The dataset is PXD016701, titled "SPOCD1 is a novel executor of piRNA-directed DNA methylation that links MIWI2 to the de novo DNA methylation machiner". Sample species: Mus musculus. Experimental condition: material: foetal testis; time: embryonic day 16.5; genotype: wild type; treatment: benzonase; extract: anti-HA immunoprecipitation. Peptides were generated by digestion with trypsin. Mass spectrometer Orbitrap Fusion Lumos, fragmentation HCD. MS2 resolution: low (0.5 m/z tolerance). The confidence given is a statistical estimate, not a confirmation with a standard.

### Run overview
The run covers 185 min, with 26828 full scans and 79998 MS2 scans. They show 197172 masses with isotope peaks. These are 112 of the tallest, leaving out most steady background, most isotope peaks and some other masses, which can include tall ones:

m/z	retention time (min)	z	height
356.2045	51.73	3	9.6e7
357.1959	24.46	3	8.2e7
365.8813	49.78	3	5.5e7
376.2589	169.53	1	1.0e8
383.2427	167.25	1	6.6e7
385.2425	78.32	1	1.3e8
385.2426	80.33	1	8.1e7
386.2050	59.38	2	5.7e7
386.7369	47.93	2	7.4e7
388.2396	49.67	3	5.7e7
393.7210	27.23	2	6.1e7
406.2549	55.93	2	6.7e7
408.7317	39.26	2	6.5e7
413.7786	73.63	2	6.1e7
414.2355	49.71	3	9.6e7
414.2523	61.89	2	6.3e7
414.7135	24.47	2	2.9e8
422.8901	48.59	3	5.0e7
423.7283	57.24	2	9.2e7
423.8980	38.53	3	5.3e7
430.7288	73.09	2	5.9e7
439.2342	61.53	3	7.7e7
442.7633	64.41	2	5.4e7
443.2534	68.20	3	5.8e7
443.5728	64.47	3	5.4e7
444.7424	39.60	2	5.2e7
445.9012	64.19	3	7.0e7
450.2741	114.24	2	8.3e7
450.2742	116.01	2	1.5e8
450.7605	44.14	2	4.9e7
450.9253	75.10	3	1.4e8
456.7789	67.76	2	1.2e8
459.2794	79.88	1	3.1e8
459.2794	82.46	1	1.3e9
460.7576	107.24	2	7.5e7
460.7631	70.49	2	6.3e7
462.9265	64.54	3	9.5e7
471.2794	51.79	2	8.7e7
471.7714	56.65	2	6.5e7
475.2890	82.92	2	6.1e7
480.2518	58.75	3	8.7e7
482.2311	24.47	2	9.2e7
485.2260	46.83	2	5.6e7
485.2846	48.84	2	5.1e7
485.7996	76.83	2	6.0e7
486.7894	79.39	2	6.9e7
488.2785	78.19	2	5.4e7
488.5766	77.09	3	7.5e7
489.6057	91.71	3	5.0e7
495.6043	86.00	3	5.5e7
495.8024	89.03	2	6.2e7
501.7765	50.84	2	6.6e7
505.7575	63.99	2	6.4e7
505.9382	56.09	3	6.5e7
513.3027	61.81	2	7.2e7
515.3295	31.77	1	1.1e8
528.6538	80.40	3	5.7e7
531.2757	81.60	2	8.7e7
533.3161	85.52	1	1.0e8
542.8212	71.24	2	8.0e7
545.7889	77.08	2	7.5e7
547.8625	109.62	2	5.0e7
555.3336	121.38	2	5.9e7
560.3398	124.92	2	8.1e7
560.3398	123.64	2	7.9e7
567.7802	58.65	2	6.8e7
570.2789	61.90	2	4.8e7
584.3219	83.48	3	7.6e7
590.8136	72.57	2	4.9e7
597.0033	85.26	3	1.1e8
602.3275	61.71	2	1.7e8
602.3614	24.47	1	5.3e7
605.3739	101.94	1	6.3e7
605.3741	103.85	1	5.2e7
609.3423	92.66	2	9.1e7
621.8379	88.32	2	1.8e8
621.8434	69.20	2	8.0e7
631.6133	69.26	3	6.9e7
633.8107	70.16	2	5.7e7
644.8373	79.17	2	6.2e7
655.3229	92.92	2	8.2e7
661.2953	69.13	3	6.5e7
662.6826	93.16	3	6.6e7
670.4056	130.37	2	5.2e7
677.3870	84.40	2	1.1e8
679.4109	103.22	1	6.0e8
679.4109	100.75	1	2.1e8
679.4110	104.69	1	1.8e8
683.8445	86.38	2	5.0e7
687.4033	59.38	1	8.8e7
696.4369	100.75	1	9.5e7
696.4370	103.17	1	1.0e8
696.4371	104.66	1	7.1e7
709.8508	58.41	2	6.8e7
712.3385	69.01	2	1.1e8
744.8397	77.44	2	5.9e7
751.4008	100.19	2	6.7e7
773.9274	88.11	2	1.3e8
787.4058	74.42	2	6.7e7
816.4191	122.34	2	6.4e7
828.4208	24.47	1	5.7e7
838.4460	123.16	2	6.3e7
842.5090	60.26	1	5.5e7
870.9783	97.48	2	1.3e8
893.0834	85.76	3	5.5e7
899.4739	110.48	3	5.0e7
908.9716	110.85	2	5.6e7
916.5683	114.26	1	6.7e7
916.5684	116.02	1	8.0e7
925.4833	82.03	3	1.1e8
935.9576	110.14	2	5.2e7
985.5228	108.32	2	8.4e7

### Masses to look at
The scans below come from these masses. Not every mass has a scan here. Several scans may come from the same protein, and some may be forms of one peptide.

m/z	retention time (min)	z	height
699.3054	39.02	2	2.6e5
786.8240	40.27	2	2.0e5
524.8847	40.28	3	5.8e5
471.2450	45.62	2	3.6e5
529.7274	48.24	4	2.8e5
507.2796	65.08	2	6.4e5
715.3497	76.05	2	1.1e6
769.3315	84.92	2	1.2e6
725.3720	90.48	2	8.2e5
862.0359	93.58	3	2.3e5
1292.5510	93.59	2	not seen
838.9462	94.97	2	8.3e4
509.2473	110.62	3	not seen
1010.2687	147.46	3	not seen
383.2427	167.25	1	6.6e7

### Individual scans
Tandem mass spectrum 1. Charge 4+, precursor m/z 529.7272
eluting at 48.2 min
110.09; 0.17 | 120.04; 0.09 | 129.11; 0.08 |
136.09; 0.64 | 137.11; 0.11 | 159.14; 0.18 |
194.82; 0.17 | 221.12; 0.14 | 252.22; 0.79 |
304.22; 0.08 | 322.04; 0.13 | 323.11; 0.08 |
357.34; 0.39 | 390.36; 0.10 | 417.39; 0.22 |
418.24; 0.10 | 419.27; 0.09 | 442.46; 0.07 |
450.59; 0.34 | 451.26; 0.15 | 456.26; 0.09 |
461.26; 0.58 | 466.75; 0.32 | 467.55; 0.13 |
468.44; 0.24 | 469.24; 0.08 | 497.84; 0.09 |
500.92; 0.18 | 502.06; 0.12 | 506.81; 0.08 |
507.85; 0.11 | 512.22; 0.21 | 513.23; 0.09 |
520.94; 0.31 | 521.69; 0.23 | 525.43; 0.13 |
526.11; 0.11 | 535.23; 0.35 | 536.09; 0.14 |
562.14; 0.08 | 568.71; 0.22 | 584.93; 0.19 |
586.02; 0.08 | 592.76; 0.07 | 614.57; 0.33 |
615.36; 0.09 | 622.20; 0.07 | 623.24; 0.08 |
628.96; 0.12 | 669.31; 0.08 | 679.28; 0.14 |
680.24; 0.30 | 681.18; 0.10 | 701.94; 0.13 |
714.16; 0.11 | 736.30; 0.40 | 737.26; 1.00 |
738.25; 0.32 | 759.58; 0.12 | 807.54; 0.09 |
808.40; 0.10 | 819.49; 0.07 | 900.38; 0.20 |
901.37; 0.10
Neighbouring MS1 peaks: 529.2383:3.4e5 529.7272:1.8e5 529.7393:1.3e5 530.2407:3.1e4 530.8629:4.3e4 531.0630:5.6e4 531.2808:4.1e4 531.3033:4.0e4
Possible peptides:
* DC[Carbamidomethyl]HGEDFSVHVTNDDRGR: confident
Protein: Kielin/chordin-like protein (Kcp, Q3U492)
Labelled peaks:
252.22 y4++
357.34 y9+++
535.23 y9++
614.57 y16+++
466.75 y8++
468.44 y12+++
417.39 y7++
584.93 y10++
110.09 imm H
194.82 y3++
701.94 y12++
525.43 parent-H2O++++
759.58 y13++
714.16 b6
390.36 y10+++
807.54 b14++
120.04 imm F
506.81 y13+++
592.76 b10++

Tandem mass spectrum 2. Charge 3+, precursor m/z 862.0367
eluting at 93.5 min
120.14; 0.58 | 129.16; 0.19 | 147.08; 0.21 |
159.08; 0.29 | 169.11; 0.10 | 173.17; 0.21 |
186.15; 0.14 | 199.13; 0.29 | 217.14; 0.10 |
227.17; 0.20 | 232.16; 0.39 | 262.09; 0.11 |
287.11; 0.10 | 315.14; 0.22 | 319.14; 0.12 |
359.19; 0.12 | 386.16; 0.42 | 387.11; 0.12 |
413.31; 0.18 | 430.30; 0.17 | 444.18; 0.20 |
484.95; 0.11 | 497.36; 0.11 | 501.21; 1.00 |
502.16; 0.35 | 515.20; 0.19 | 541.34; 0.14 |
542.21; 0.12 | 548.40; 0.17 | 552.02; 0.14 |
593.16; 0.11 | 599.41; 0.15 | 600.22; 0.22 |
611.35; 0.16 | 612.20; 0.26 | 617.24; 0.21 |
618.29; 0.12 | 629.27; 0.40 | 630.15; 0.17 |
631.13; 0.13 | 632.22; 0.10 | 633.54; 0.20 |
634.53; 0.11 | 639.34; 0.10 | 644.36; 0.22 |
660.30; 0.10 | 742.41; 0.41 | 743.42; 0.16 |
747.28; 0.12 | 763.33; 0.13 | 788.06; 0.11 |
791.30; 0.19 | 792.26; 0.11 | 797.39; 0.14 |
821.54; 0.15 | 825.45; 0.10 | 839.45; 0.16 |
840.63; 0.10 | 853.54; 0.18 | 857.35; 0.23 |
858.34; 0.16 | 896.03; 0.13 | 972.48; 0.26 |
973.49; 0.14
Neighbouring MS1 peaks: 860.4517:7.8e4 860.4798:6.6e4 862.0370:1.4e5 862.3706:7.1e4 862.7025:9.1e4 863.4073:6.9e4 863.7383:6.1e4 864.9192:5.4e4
Possible peptides:
* GQTC[Carbamidomethyl]GLC[Carbamidomethyl]GNFNGFAQDDLQGPDGR: fairly confident
Protein: Kielin/chordin-like protein (Kcp, Q3U492)
Labelled peaks:
501.21 y5
120.14 imm F
742.41 y7
629.27 y6
232.16 y2
502.16 y5 iso1
972.48 y9
612.20 y6-NH3
857.35 y8
600.22 b6-NH3
315.14 y6++
617.24 b6
444.18 y4
630.15 y6 iso1
743.42 y7 iso1
186.15 b2
973.49 y9 iso1
287.11 b3
660.30 y12++

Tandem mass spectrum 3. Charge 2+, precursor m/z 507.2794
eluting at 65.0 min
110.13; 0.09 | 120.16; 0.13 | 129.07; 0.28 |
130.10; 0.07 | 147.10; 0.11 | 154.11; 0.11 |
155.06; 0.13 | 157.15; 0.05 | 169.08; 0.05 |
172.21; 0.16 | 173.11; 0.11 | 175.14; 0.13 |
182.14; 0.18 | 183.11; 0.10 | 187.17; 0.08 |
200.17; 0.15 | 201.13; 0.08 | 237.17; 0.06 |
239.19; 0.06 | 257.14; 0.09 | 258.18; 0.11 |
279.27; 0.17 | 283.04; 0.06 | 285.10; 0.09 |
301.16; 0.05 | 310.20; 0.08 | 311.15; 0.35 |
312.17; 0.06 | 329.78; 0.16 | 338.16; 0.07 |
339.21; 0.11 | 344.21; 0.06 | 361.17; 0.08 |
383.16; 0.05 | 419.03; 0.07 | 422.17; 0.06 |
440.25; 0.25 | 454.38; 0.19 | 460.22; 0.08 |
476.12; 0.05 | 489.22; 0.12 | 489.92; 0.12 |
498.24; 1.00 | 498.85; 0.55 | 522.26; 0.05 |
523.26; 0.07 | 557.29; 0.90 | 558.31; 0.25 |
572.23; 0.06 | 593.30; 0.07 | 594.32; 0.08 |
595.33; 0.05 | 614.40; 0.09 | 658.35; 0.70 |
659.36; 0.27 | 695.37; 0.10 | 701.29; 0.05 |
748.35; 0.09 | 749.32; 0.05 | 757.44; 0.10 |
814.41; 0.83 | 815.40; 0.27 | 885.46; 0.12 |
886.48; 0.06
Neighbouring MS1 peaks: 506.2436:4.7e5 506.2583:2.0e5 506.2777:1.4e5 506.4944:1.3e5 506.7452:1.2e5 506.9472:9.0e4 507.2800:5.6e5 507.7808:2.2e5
Possible peptides:
* QAGVTPVWR: confident
Protein: Kielin/chordin-like protein (Kcp, Q3U492)
Labelled peaks:
498.24 parent-H2O++
557.29 y4
814.41 y7
658.35 y5
659.36 y5 iso1
815.40 y7 iso1
440.25 b5-NH3
558.31 y4 iso1
182.14 b2-H2O
279.27 y4++
329.78 y5++
200.17 b2
175.14 y1
885.46 y8
339.21 b4-NH3
757.44 y6
257.14 b3
361.17 y2
460.22 y3
338.16 b4-H2O
344.21 y2-NH3
239.19 b3-H2O
886.48 y8 iso1
157.15 y1-H2O

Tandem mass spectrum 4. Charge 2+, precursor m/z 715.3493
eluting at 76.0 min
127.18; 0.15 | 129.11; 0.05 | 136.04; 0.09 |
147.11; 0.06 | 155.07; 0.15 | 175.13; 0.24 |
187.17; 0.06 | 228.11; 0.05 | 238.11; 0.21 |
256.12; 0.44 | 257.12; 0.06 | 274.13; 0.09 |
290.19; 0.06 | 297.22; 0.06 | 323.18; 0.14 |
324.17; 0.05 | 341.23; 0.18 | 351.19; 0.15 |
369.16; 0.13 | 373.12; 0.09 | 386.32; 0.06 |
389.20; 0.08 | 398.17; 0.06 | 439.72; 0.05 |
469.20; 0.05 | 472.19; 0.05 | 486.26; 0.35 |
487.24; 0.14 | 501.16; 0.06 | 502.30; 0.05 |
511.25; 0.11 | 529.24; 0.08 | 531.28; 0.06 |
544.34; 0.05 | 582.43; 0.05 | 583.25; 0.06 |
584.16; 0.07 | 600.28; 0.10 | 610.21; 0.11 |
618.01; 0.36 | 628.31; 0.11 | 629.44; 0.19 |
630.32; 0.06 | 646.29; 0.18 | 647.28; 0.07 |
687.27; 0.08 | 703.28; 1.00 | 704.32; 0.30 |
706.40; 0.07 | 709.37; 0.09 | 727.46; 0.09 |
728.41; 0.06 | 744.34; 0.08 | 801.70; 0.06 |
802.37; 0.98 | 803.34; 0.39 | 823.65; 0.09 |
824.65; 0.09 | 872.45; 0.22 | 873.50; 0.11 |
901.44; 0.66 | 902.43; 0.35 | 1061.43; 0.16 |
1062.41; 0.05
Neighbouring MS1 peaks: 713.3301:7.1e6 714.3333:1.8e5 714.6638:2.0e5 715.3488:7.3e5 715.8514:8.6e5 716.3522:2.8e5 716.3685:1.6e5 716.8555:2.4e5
Possible peptides:
* GPTLC[Carbamidomethyl]VVGC[Carbamidomethyl]PVDR: confident
Protein: Kielin/chordin-like protein (Kcp, Q3U492)
Labelled peaks:
703.28 y6
802.37 y7
901.44 y8
256.12 b3
803.34 y7 iso1
902.43 y8 iso1
486.26 y4
704.32 y6 iso1
175.13 y1
238.11 b3-H2O
646.29 y5
341.23 a4
1061.43 y9
351.19 b4-H2O
155.07 b2
127.18 a2
487.24 y4 iso1
369.16 b4
628.31 b6
610.21 b6-H2O
511.25 b5-H2O
600.28 a6
727.46 b7
709.37 b7-H2O
529.24 b5
389.20 y3
706.40 parent-H2O++
647.28 y5 iso1
501.16 a5
290.19 y2
531.28 y9++
228.11 a3
469.20 y4-NH3
1062.41 y9 iso1

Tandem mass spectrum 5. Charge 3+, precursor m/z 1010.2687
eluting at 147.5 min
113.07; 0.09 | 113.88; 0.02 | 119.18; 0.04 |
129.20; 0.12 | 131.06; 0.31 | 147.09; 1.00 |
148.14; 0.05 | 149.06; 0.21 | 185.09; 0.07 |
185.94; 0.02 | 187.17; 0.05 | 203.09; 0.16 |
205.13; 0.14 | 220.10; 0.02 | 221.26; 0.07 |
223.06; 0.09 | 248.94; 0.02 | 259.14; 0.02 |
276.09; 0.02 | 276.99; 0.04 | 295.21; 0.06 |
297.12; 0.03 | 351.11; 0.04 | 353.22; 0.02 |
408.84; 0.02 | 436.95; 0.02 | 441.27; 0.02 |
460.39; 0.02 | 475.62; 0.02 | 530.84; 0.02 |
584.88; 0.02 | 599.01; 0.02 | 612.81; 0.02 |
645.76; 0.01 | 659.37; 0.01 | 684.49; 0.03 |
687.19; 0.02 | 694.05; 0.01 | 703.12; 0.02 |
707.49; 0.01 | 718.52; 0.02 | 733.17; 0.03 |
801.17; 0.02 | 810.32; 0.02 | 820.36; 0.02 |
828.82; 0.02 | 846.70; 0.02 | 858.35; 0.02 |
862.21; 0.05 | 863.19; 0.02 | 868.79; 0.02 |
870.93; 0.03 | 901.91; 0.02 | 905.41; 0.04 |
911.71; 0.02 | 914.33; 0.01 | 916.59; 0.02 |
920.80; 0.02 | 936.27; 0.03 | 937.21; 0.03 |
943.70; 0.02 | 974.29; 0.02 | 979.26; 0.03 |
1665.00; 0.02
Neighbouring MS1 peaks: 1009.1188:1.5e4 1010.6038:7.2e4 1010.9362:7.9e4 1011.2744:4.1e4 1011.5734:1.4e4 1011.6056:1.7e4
Possible peptides: no reliable match

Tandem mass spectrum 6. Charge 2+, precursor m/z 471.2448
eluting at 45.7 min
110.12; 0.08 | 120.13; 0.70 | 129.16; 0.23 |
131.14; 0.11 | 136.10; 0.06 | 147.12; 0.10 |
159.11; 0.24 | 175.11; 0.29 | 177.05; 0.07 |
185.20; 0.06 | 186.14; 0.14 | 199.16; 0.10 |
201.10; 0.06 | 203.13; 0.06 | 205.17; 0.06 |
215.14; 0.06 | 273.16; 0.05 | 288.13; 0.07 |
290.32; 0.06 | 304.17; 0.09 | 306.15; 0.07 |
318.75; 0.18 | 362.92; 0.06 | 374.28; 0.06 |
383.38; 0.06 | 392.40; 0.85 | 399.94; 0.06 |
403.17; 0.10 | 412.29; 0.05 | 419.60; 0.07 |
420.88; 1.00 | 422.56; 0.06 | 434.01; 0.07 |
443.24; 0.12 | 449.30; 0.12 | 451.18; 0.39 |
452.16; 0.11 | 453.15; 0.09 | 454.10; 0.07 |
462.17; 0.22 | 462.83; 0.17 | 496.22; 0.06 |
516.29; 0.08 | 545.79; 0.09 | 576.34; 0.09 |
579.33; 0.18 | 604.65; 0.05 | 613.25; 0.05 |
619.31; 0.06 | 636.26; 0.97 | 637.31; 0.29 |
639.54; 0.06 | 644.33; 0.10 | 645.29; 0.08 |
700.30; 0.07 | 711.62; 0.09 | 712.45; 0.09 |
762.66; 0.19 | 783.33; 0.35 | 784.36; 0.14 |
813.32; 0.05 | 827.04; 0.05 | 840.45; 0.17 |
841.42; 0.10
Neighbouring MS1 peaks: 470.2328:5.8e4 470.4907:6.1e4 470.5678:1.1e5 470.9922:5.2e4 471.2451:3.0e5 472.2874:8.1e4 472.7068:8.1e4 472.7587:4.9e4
Possible peptides:
* TGFGKFER: confident
Protein: ATP-dependent RNA helicase DDX3Y (Ddx3y, Q62095)
Labelled peaks:
420.88 y7++
636.26 y5
392.40 y6++
120.13 imm F
451.18 y3
783.33 y6
637.31 y5 iso1
175.11 y1
159.11 b2
462.17 parent-H2O++
579.33 y4
318.75 y5++
840.45 y7
784.36 y6 iso1
452.16 y3 iso1
131.14 a2
841.42 y7 iso1
304.17 y2
306.15 b3
288.13 b3-H2O
290.32 y4++
619.31 y5-NH3

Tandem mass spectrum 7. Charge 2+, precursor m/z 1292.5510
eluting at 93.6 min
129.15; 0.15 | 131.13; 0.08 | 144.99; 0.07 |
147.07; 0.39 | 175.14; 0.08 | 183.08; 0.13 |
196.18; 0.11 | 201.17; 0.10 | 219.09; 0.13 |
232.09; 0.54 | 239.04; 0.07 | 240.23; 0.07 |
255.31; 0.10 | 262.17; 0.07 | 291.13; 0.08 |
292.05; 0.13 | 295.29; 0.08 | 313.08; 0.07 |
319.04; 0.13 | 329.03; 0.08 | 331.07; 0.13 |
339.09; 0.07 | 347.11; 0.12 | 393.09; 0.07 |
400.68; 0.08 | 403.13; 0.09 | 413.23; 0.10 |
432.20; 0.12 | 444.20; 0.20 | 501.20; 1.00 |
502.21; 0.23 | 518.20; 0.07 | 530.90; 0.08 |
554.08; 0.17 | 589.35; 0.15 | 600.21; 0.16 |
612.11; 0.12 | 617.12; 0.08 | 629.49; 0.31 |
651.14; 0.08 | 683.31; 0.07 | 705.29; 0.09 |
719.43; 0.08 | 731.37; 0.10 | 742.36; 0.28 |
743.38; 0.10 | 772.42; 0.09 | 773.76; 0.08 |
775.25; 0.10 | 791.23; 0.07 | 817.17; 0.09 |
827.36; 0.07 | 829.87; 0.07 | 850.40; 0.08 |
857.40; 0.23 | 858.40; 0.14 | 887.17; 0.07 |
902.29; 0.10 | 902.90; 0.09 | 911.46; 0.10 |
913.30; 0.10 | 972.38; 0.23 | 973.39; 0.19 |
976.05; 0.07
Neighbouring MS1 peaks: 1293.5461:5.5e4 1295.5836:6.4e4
Same neutral mass as scan 2, at another charge and at about the same time. The peaks in common include scan 2's b6, y2, y4, y5, y6, y7, y8 and y9.
Possible peptides:
* GQTC[Carbamidomethyl]GLC[Carbamidomethyl]GNFNGFAQDDLQGPDGR: fairly confident
Protein: Kielin/chordin-like protein (Kcp, Q3U492)
Labelled peaks:
501.20 y5
232.09 y2
629.49 y6
742.36 y7
972.38 y9
857.40 y8
502.21 y5 iso1
444.20 y4
973.39 y9 iso1
600.21 b6-NH3
858.40 y8 iso1
347.11 y3
743.38 y7 iso1
817.17 b8-NH3
175.14 y1
617.12 b6

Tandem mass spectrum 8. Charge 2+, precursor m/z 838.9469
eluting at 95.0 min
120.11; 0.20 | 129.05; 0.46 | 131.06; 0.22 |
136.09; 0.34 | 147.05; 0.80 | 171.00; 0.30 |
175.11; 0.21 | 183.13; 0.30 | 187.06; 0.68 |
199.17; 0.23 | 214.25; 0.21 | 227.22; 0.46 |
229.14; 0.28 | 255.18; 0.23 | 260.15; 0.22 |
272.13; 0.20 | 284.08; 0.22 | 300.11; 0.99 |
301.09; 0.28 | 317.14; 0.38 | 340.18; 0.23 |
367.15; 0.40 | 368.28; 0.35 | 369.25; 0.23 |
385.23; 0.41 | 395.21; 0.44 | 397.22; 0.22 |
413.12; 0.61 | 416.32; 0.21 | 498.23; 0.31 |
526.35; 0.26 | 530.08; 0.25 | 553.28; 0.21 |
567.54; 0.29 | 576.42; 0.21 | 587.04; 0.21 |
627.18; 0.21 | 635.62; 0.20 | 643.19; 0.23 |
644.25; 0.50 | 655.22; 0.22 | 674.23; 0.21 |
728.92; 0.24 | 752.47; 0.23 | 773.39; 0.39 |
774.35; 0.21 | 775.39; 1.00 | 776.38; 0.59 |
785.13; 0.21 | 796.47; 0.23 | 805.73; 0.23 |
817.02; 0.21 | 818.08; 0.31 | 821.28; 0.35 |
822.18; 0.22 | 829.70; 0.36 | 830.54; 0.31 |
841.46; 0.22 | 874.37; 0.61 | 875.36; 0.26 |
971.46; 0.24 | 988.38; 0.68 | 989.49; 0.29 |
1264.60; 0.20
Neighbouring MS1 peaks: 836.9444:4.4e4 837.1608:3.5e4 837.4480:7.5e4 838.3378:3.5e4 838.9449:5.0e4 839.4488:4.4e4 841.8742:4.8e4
Possible peptides:
* EGLLLYNTENNVGLK: confident
Protein: Tetraspanin-9 (Tspan9, Q8BJU2)
Labelled peaks:
300.11 b3
147.05 y1
988.38 y9
187.06 b2
874.37 y8
413.12 b4
644.25 y6
129.05 y1-H2O
395.21 b4-H2O
773.39 y7
317.14 y3
829.70 parent-H2O++
136.09 imm Y
498.23 a5
989.49 y9 iso1
526.35 b5
875.36 y8 iso1
260.15 y2
576.42 y10++
774.35 y7 iso1
627.18 y6-NH3
416.32 y4
272.13 a3
1264.60 y11

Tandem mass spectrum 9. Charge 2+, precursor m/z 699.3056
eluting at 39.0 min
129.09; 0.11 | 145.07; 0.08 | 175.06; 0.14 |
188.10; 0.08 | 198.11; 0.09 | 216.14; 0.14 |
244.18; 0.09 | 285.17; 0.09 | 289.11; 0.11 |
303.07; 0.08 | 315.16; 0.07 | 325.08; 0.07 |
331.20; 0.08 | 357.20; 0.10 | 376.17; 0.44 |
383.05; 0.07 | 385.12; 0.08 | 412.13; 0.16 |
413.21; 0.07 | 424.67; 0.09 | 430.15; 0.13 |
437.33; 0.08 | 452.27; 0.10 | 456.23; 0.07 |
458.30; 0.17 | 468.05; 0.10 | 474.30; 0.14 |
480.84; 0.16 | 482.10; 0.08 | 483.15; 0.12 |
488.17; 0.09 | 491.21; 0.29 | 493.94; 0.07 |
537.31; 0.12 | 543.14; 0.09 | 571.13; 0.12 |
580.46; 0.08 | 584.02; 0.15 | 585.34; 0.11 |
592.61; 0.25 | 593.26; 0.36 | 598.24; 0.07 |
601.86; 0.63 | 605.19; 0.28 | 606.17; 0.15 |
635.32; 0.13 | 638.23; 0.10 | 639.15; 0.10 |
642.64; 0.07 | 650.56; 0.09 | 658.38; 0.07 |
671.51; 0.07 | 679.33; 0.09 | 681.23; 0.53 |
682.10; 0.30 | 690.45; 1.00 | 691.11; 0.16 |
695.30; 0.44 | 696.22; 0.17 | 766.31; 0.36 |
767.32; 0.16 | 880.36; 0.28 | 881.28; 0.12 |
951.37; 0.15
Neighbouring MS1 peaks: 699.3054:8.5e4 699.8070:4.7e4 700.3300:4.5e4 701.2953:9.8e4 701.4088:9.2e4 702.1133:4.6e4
Possible peptides:
* QSSGSANAGFN[Deamidated]SNR: confident
Protein: ATP-dependent RNA helicase DDX3Y (Ddx3y, Q62095)
Labelled peaks:
690.45 parent-H2O++
376.17 y3
695.30 y6
766.31 y7
491.21 y4
880.36 y8
696.22 y6 iso1
767.32 y7 iso1
951.37 y9
175.06 y1
216.14 b2
430.15 b5-NH3
635.32 y13++
881.28 y8 iso1
289.11 y2
638.23 y5
198.11 b2-H2O
285.17 b3-H2O
303.07 b3
188.10 a2

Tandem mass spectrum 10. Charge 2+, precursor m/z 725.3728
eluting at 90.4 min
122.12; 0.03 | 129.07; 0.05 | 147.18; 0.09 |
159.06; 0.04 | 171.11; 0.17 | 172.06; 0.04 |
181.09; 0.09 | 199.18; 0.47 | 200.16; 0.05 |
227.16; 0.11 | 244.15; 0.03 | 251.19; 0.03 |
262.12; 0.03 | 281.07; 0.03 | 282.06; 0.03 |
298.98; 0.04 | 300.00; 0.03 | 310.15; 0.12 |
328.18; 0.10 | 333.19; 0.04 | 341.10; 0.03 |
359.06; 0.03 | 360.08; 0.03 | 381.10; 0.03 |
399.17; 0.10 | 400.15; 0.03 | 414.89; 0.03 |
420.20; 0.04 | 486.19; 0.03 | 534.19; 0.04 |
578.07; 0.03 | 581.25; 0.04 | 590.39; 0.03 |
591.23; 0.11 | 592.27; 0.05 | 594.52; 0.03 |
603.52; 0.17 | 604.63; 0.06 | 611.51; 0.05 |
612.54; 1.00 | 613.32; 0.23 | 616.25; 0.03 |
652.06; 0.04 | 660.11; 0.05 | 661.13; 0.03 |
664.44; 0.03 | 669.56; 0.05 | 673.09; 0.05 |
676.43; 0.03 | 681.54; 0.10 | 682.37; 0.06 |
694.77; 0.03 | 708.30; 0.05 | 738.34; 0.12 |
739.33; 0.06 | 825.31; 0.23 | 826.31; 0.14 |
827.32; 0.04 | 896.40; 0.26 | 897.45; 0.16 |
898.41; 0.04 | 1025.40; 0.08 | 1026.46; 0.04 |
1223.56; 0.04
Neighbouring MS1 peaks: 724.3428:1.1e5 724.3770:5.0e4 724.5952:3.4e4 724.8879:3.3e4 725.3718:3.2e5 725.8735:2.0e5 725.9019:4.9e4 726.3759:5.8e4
Possible peptides:
* LLPTEASFGNSWK: confident
Protein: Kielin/chordin-like protein (Kcp, Q3U492)
Labelled peaks:
612.54 y11++
199.18 a2
896.40 y8
825.31 y7
603.52 y11-H2O++
897.45 y8 iso1
826.31 y7 iso1
738.34 y6
227.16 b2
591.23 y5
147.18 y1
1025.40 y9
739.33 y6 iso1
129.07 y1-H2O
592.27 y5 iso1
534.19 y4
333.19 y2
420.20 y3
1223.56 y11
159.06 imm W
1026.46 y9 iso1

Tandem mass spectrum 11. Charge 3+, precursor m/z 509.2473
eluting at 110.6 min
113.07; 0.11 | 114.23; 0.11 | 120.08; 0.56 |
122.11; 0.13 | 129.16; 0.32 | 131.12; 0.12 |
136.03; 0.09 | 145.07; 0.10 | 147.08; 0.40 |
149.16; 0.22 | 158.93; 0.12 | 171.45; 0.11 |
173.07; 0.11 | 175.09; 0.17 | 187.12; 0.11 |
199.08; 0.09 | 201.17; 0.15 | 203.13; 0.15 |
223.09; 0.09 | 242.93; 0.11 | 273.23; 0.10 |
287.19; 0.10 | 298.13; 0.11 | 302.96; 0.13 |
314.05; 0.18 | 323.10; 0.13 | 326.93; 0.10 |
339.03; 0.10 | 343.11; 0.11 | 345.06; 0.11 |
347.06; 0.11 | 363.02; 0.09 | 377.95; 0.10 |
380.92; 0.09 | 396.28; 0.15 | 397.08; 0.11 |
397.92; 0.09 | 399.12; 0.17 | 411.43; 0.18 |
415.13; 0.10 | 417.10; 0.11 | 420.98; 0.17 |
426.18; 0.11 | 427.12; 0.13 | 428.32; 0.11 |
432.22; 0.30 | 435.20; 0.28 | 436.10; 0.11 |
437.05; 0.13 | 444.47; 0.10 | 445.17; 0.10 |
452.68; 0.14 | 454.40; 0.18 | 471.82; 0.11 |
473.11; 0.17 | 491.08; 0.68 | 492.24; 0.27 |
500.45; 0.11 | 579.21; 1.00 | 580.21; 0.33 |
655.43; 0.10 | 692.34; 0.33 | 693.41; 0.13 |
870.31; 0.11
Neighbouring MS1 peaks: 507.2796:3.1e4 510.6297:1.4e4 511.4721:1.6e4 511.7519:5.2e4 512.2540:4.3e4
Possible peptides:
* GADSLENFLFQER: confident
Protein: ATP-dependent RNA helicase DDX3Y (Ddx3y, Q62095)
Labelled peaks:
579.21 y4
120.08 imm F
580.21 y4 iso1
692.34 y5
129.16 b2
432.22 y3
175.09 y1
693.41 y5 iso1
426.18 b5-H2O
287.19 b6++ or y2-NH3
415.13 y3-NH3

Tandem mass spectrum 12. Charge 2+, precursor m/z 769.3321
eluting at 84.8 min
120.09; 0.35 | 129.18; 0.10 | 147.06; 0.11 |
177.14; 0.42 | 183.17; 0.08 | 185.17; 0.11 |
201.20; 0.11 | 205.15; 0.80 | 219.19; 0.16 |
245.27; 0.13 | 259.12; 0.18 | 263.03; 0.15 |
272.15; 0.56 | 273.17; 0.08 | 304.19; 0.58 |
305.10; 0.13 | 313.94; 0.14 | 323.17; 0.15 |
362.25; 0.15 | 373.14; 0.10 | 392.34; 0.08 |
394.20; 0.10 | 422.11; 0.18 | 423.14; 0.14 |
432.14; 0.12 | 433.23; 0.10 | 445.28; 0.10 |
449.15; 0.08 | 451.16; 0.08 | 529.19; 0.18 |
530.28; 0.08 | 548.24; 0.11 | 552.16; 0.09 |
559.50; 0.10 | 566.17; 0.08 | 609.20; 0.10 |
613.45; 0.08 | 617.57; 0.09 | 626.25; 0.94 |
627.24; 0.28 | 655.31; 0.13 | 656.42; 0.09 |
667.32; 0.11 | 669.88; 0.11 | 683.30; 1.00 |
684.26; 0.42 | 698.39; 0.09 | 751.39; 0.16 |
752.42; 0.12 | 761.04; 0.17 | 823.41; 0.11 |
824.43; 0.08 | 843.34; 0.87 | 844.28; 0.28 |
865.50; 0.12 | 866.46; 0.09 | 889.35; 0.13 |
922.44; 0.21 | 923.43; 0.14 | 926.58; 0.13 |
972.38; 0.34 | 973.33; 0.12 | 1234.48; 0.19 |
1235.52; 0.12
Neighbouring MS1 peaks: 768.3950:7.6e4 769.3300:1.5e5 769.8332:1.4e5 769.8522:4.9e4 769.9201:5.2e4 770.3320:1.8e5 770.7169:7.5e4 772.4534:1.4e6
Possible peptides:
* GFVFDEC[Carbamidomethyl]GPPC[Carbamidomethyl]PR: confident
Protein: Kielin/chordin-like protein (Kcp, Q3U492)
Labelled peaks:
683.30 y6
626.25 y5
843.34 y7
205.15 b2
304.19 b3
272.15 y2
684.26 y6 iso1
177.14 a2
120.09 imm F
972.38 y8
627.24 y5 iso1
844.28 y7 iso1
1234.48 y10
529.19 y4
1235.52 y10 iso1
973.33 y8 iso1
432.14 y3
548.24 b5-H2O
667.32 y11++ or a6
566.17 b5
451.16 b4
530.28 y4 iso1

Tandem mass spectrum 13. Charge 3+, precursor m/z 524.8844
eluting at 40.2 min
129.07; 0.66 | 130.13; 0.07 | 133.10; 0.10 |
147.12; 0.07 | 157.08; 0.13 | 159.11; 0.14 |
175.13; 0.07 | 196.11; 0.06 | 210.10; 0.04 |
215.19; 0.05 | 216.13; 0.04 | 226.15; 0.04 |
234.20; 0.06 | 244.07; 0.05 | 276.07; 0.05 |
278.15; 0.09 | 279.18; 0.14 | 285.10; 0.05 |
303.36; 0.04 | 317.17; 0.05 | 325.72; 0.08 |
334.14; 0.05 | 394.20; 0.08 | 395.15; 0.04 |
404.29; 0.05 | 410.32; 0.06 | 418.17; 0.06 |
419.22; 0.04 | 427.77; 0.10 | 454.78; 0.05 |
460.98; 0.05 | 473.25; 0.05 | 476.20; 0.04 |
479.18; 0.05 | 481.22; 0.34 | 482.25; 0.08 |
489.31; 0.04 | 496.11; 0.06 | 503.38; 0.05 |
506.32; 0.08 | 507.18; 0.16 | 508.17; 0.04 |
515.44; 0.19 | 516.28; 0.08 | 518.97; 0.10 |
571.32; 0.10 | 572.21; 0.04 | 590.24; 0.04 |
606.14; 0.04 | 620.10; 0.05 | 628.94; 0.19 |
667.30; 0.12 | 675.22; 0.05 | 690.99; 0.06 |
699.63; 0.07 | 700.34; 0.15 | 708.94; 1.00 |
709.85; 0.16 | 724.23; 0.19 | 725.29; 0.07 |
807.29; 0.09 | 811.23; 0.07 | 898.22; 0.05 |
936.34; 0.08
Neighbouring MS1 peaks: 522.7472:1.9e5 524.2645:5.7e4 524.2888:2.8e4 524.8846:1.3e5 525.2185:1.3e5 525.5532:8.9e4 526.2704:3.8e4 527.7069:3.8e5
Possible peptides:
* GVC[Carbamidomethyl]DKDSSGWSC[Carbamidomethyl]SK: confident
Protein: ATP-dependent RNA helicase DDX3Y (Ddx3y, Q62095)
Labelled peaks:
708.94 y12++
129.07 a2 or y1-H2O
481.22 y4
724.23 y6
628.94 y11++
507.18 y9++
159.11 imm W
157.08 b2
667.30 y5
518.97 parent-H2O+++
571.32 y10++
482.25 y4 iso1
394.20 y3
725.29 y6 iso1
147.12 y1
234.20 y2
317.17 b3
675.22 b6
334.14 y5++
590.24 b11++

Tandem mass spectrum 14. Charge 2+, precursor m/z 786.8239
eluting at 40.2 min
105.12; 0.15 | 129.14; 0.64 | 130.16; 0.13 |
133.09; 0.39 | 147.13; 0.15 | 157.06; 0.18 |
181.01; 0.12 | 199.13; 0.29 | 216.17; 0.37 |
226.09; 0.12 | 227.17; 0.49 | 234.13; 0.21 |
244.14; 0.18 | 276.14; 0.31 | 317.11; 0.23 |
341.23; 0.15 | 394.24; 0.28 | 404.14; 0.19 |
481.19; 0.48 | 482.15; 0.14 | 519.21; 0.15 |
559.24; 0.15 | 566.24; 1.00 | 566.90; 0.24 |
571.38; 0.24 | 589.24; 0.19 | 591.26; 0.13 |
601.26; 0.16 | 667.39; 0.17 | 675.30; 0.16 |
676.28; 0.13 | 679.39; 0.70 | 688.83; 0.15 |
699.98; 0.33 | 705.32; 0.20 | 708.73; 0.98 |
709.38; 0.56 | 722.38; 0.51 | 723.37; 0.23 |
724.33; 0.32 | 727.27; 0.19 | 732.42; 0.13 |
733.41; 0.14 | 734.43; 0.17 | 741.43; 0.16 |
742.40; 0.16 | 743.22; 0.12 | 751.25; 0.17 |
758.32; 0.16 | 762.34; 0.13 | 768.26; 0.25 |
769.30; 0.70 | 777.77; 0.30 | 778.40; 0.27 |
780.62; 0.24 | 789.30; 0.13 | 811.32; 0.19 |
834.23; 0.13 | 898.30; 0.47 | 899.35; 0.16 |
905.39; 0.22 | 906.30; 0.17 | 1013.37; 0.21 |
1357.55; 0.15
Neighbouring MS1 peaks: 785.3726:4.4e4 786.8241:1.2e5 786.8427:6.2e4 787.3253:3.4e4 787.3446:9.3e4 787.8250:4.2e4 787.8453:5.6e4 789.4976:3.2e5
The same neutral mass as scan 13, at another charge and at about the same time. Recurring here: scan 13's y1, y2, y3, y4, y5, y6, y10++ and y12++.
Possible peptides:
* GVC[Carbamidomethyl]DKDSSGWSC[Carbamidomethyl]SK: confident
Protein: ATP-dependent RNA helicase DDX3Y (Ddx3y, Q62095)
Labelled peaks:
708.73 y12++
129.14 a2
481.19 y4
898.30 y8
724.33 y6
777.77 parent-H2O++
394.24 y3
571.38 y10++
317.11 b3
234.13 y2
1013.37 y9
811.32 y7
404.14 a4
157.06 b2
667.39 y5
675.30 b6
899.35 y8 iso1
758.32 y13++
147.13 y1
482.15 y4 iso1
762.34 b7

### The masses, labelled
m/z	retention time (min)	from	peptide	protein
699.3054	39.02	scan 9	QSSGSANAGFN[Deamidated]SNR	Ddx3y
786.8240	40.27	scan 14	GVC[Carbamidomethyl]DKDSSGWSC[Carbamidomethyl]SK	Ddx3y
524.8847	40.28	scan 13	GVC[Carbamidomethyl]DKDSSGWSC[Carbamidomethyl]SK	Ddx3y
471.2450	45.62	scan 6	TGFGKFER	Ddx3y
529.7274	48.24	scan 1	DC[Carbamidomethyl]HGEDFSVHVTNDDRGR	Kcp
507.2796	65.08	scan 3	QAGVTPVWR	Kcp
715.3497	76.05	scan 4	GPTLC[Carbamidomethyl]VVGC[Carbamidomethyl]PVDR	Kcp
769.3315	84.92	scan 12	GFVFDEC[Carbamidomethyl]GPPC[Carbamidomethyl]PR	Kcp
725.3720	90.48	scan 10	LLPTEASFGNSWK	Kcp
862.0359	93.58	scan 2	GQTC[Carbamidomethyl]GLC[Carbamidomethyl]GNFNGFAQDDLQGPDGR	Kcp
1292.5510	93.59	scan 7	GQTC[Carbamidomethyl]GLC[Carbamidomethyl]GNFNGFAQDDLQGPDGR	Kcp
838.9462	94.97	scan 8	EGLLLYNTENNVGLK	Tspan9
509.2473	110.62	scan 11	GADSLENFLFQER	Ddx3y
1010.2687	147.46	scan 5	unlabelled	-
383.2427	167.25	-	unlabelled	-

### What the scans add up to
- Scans 1, 2, 3, 4, 7, 10 and 12: 6 peptides of Kielin/chordin-like protein (Kcp, Q3U492). These scans cover residues 1243-1260, 1340-1376 and 1465-1499 of its 1550 residues.
- Scans 6, 9, 11, 13 and 14: 4 peptides of ATP-dependent RNA helicase DDX3Y (Ddx3y, Q62095). These scans cover residues 52-65, 113-120, 452-464 and 602-615 of its 658 residues.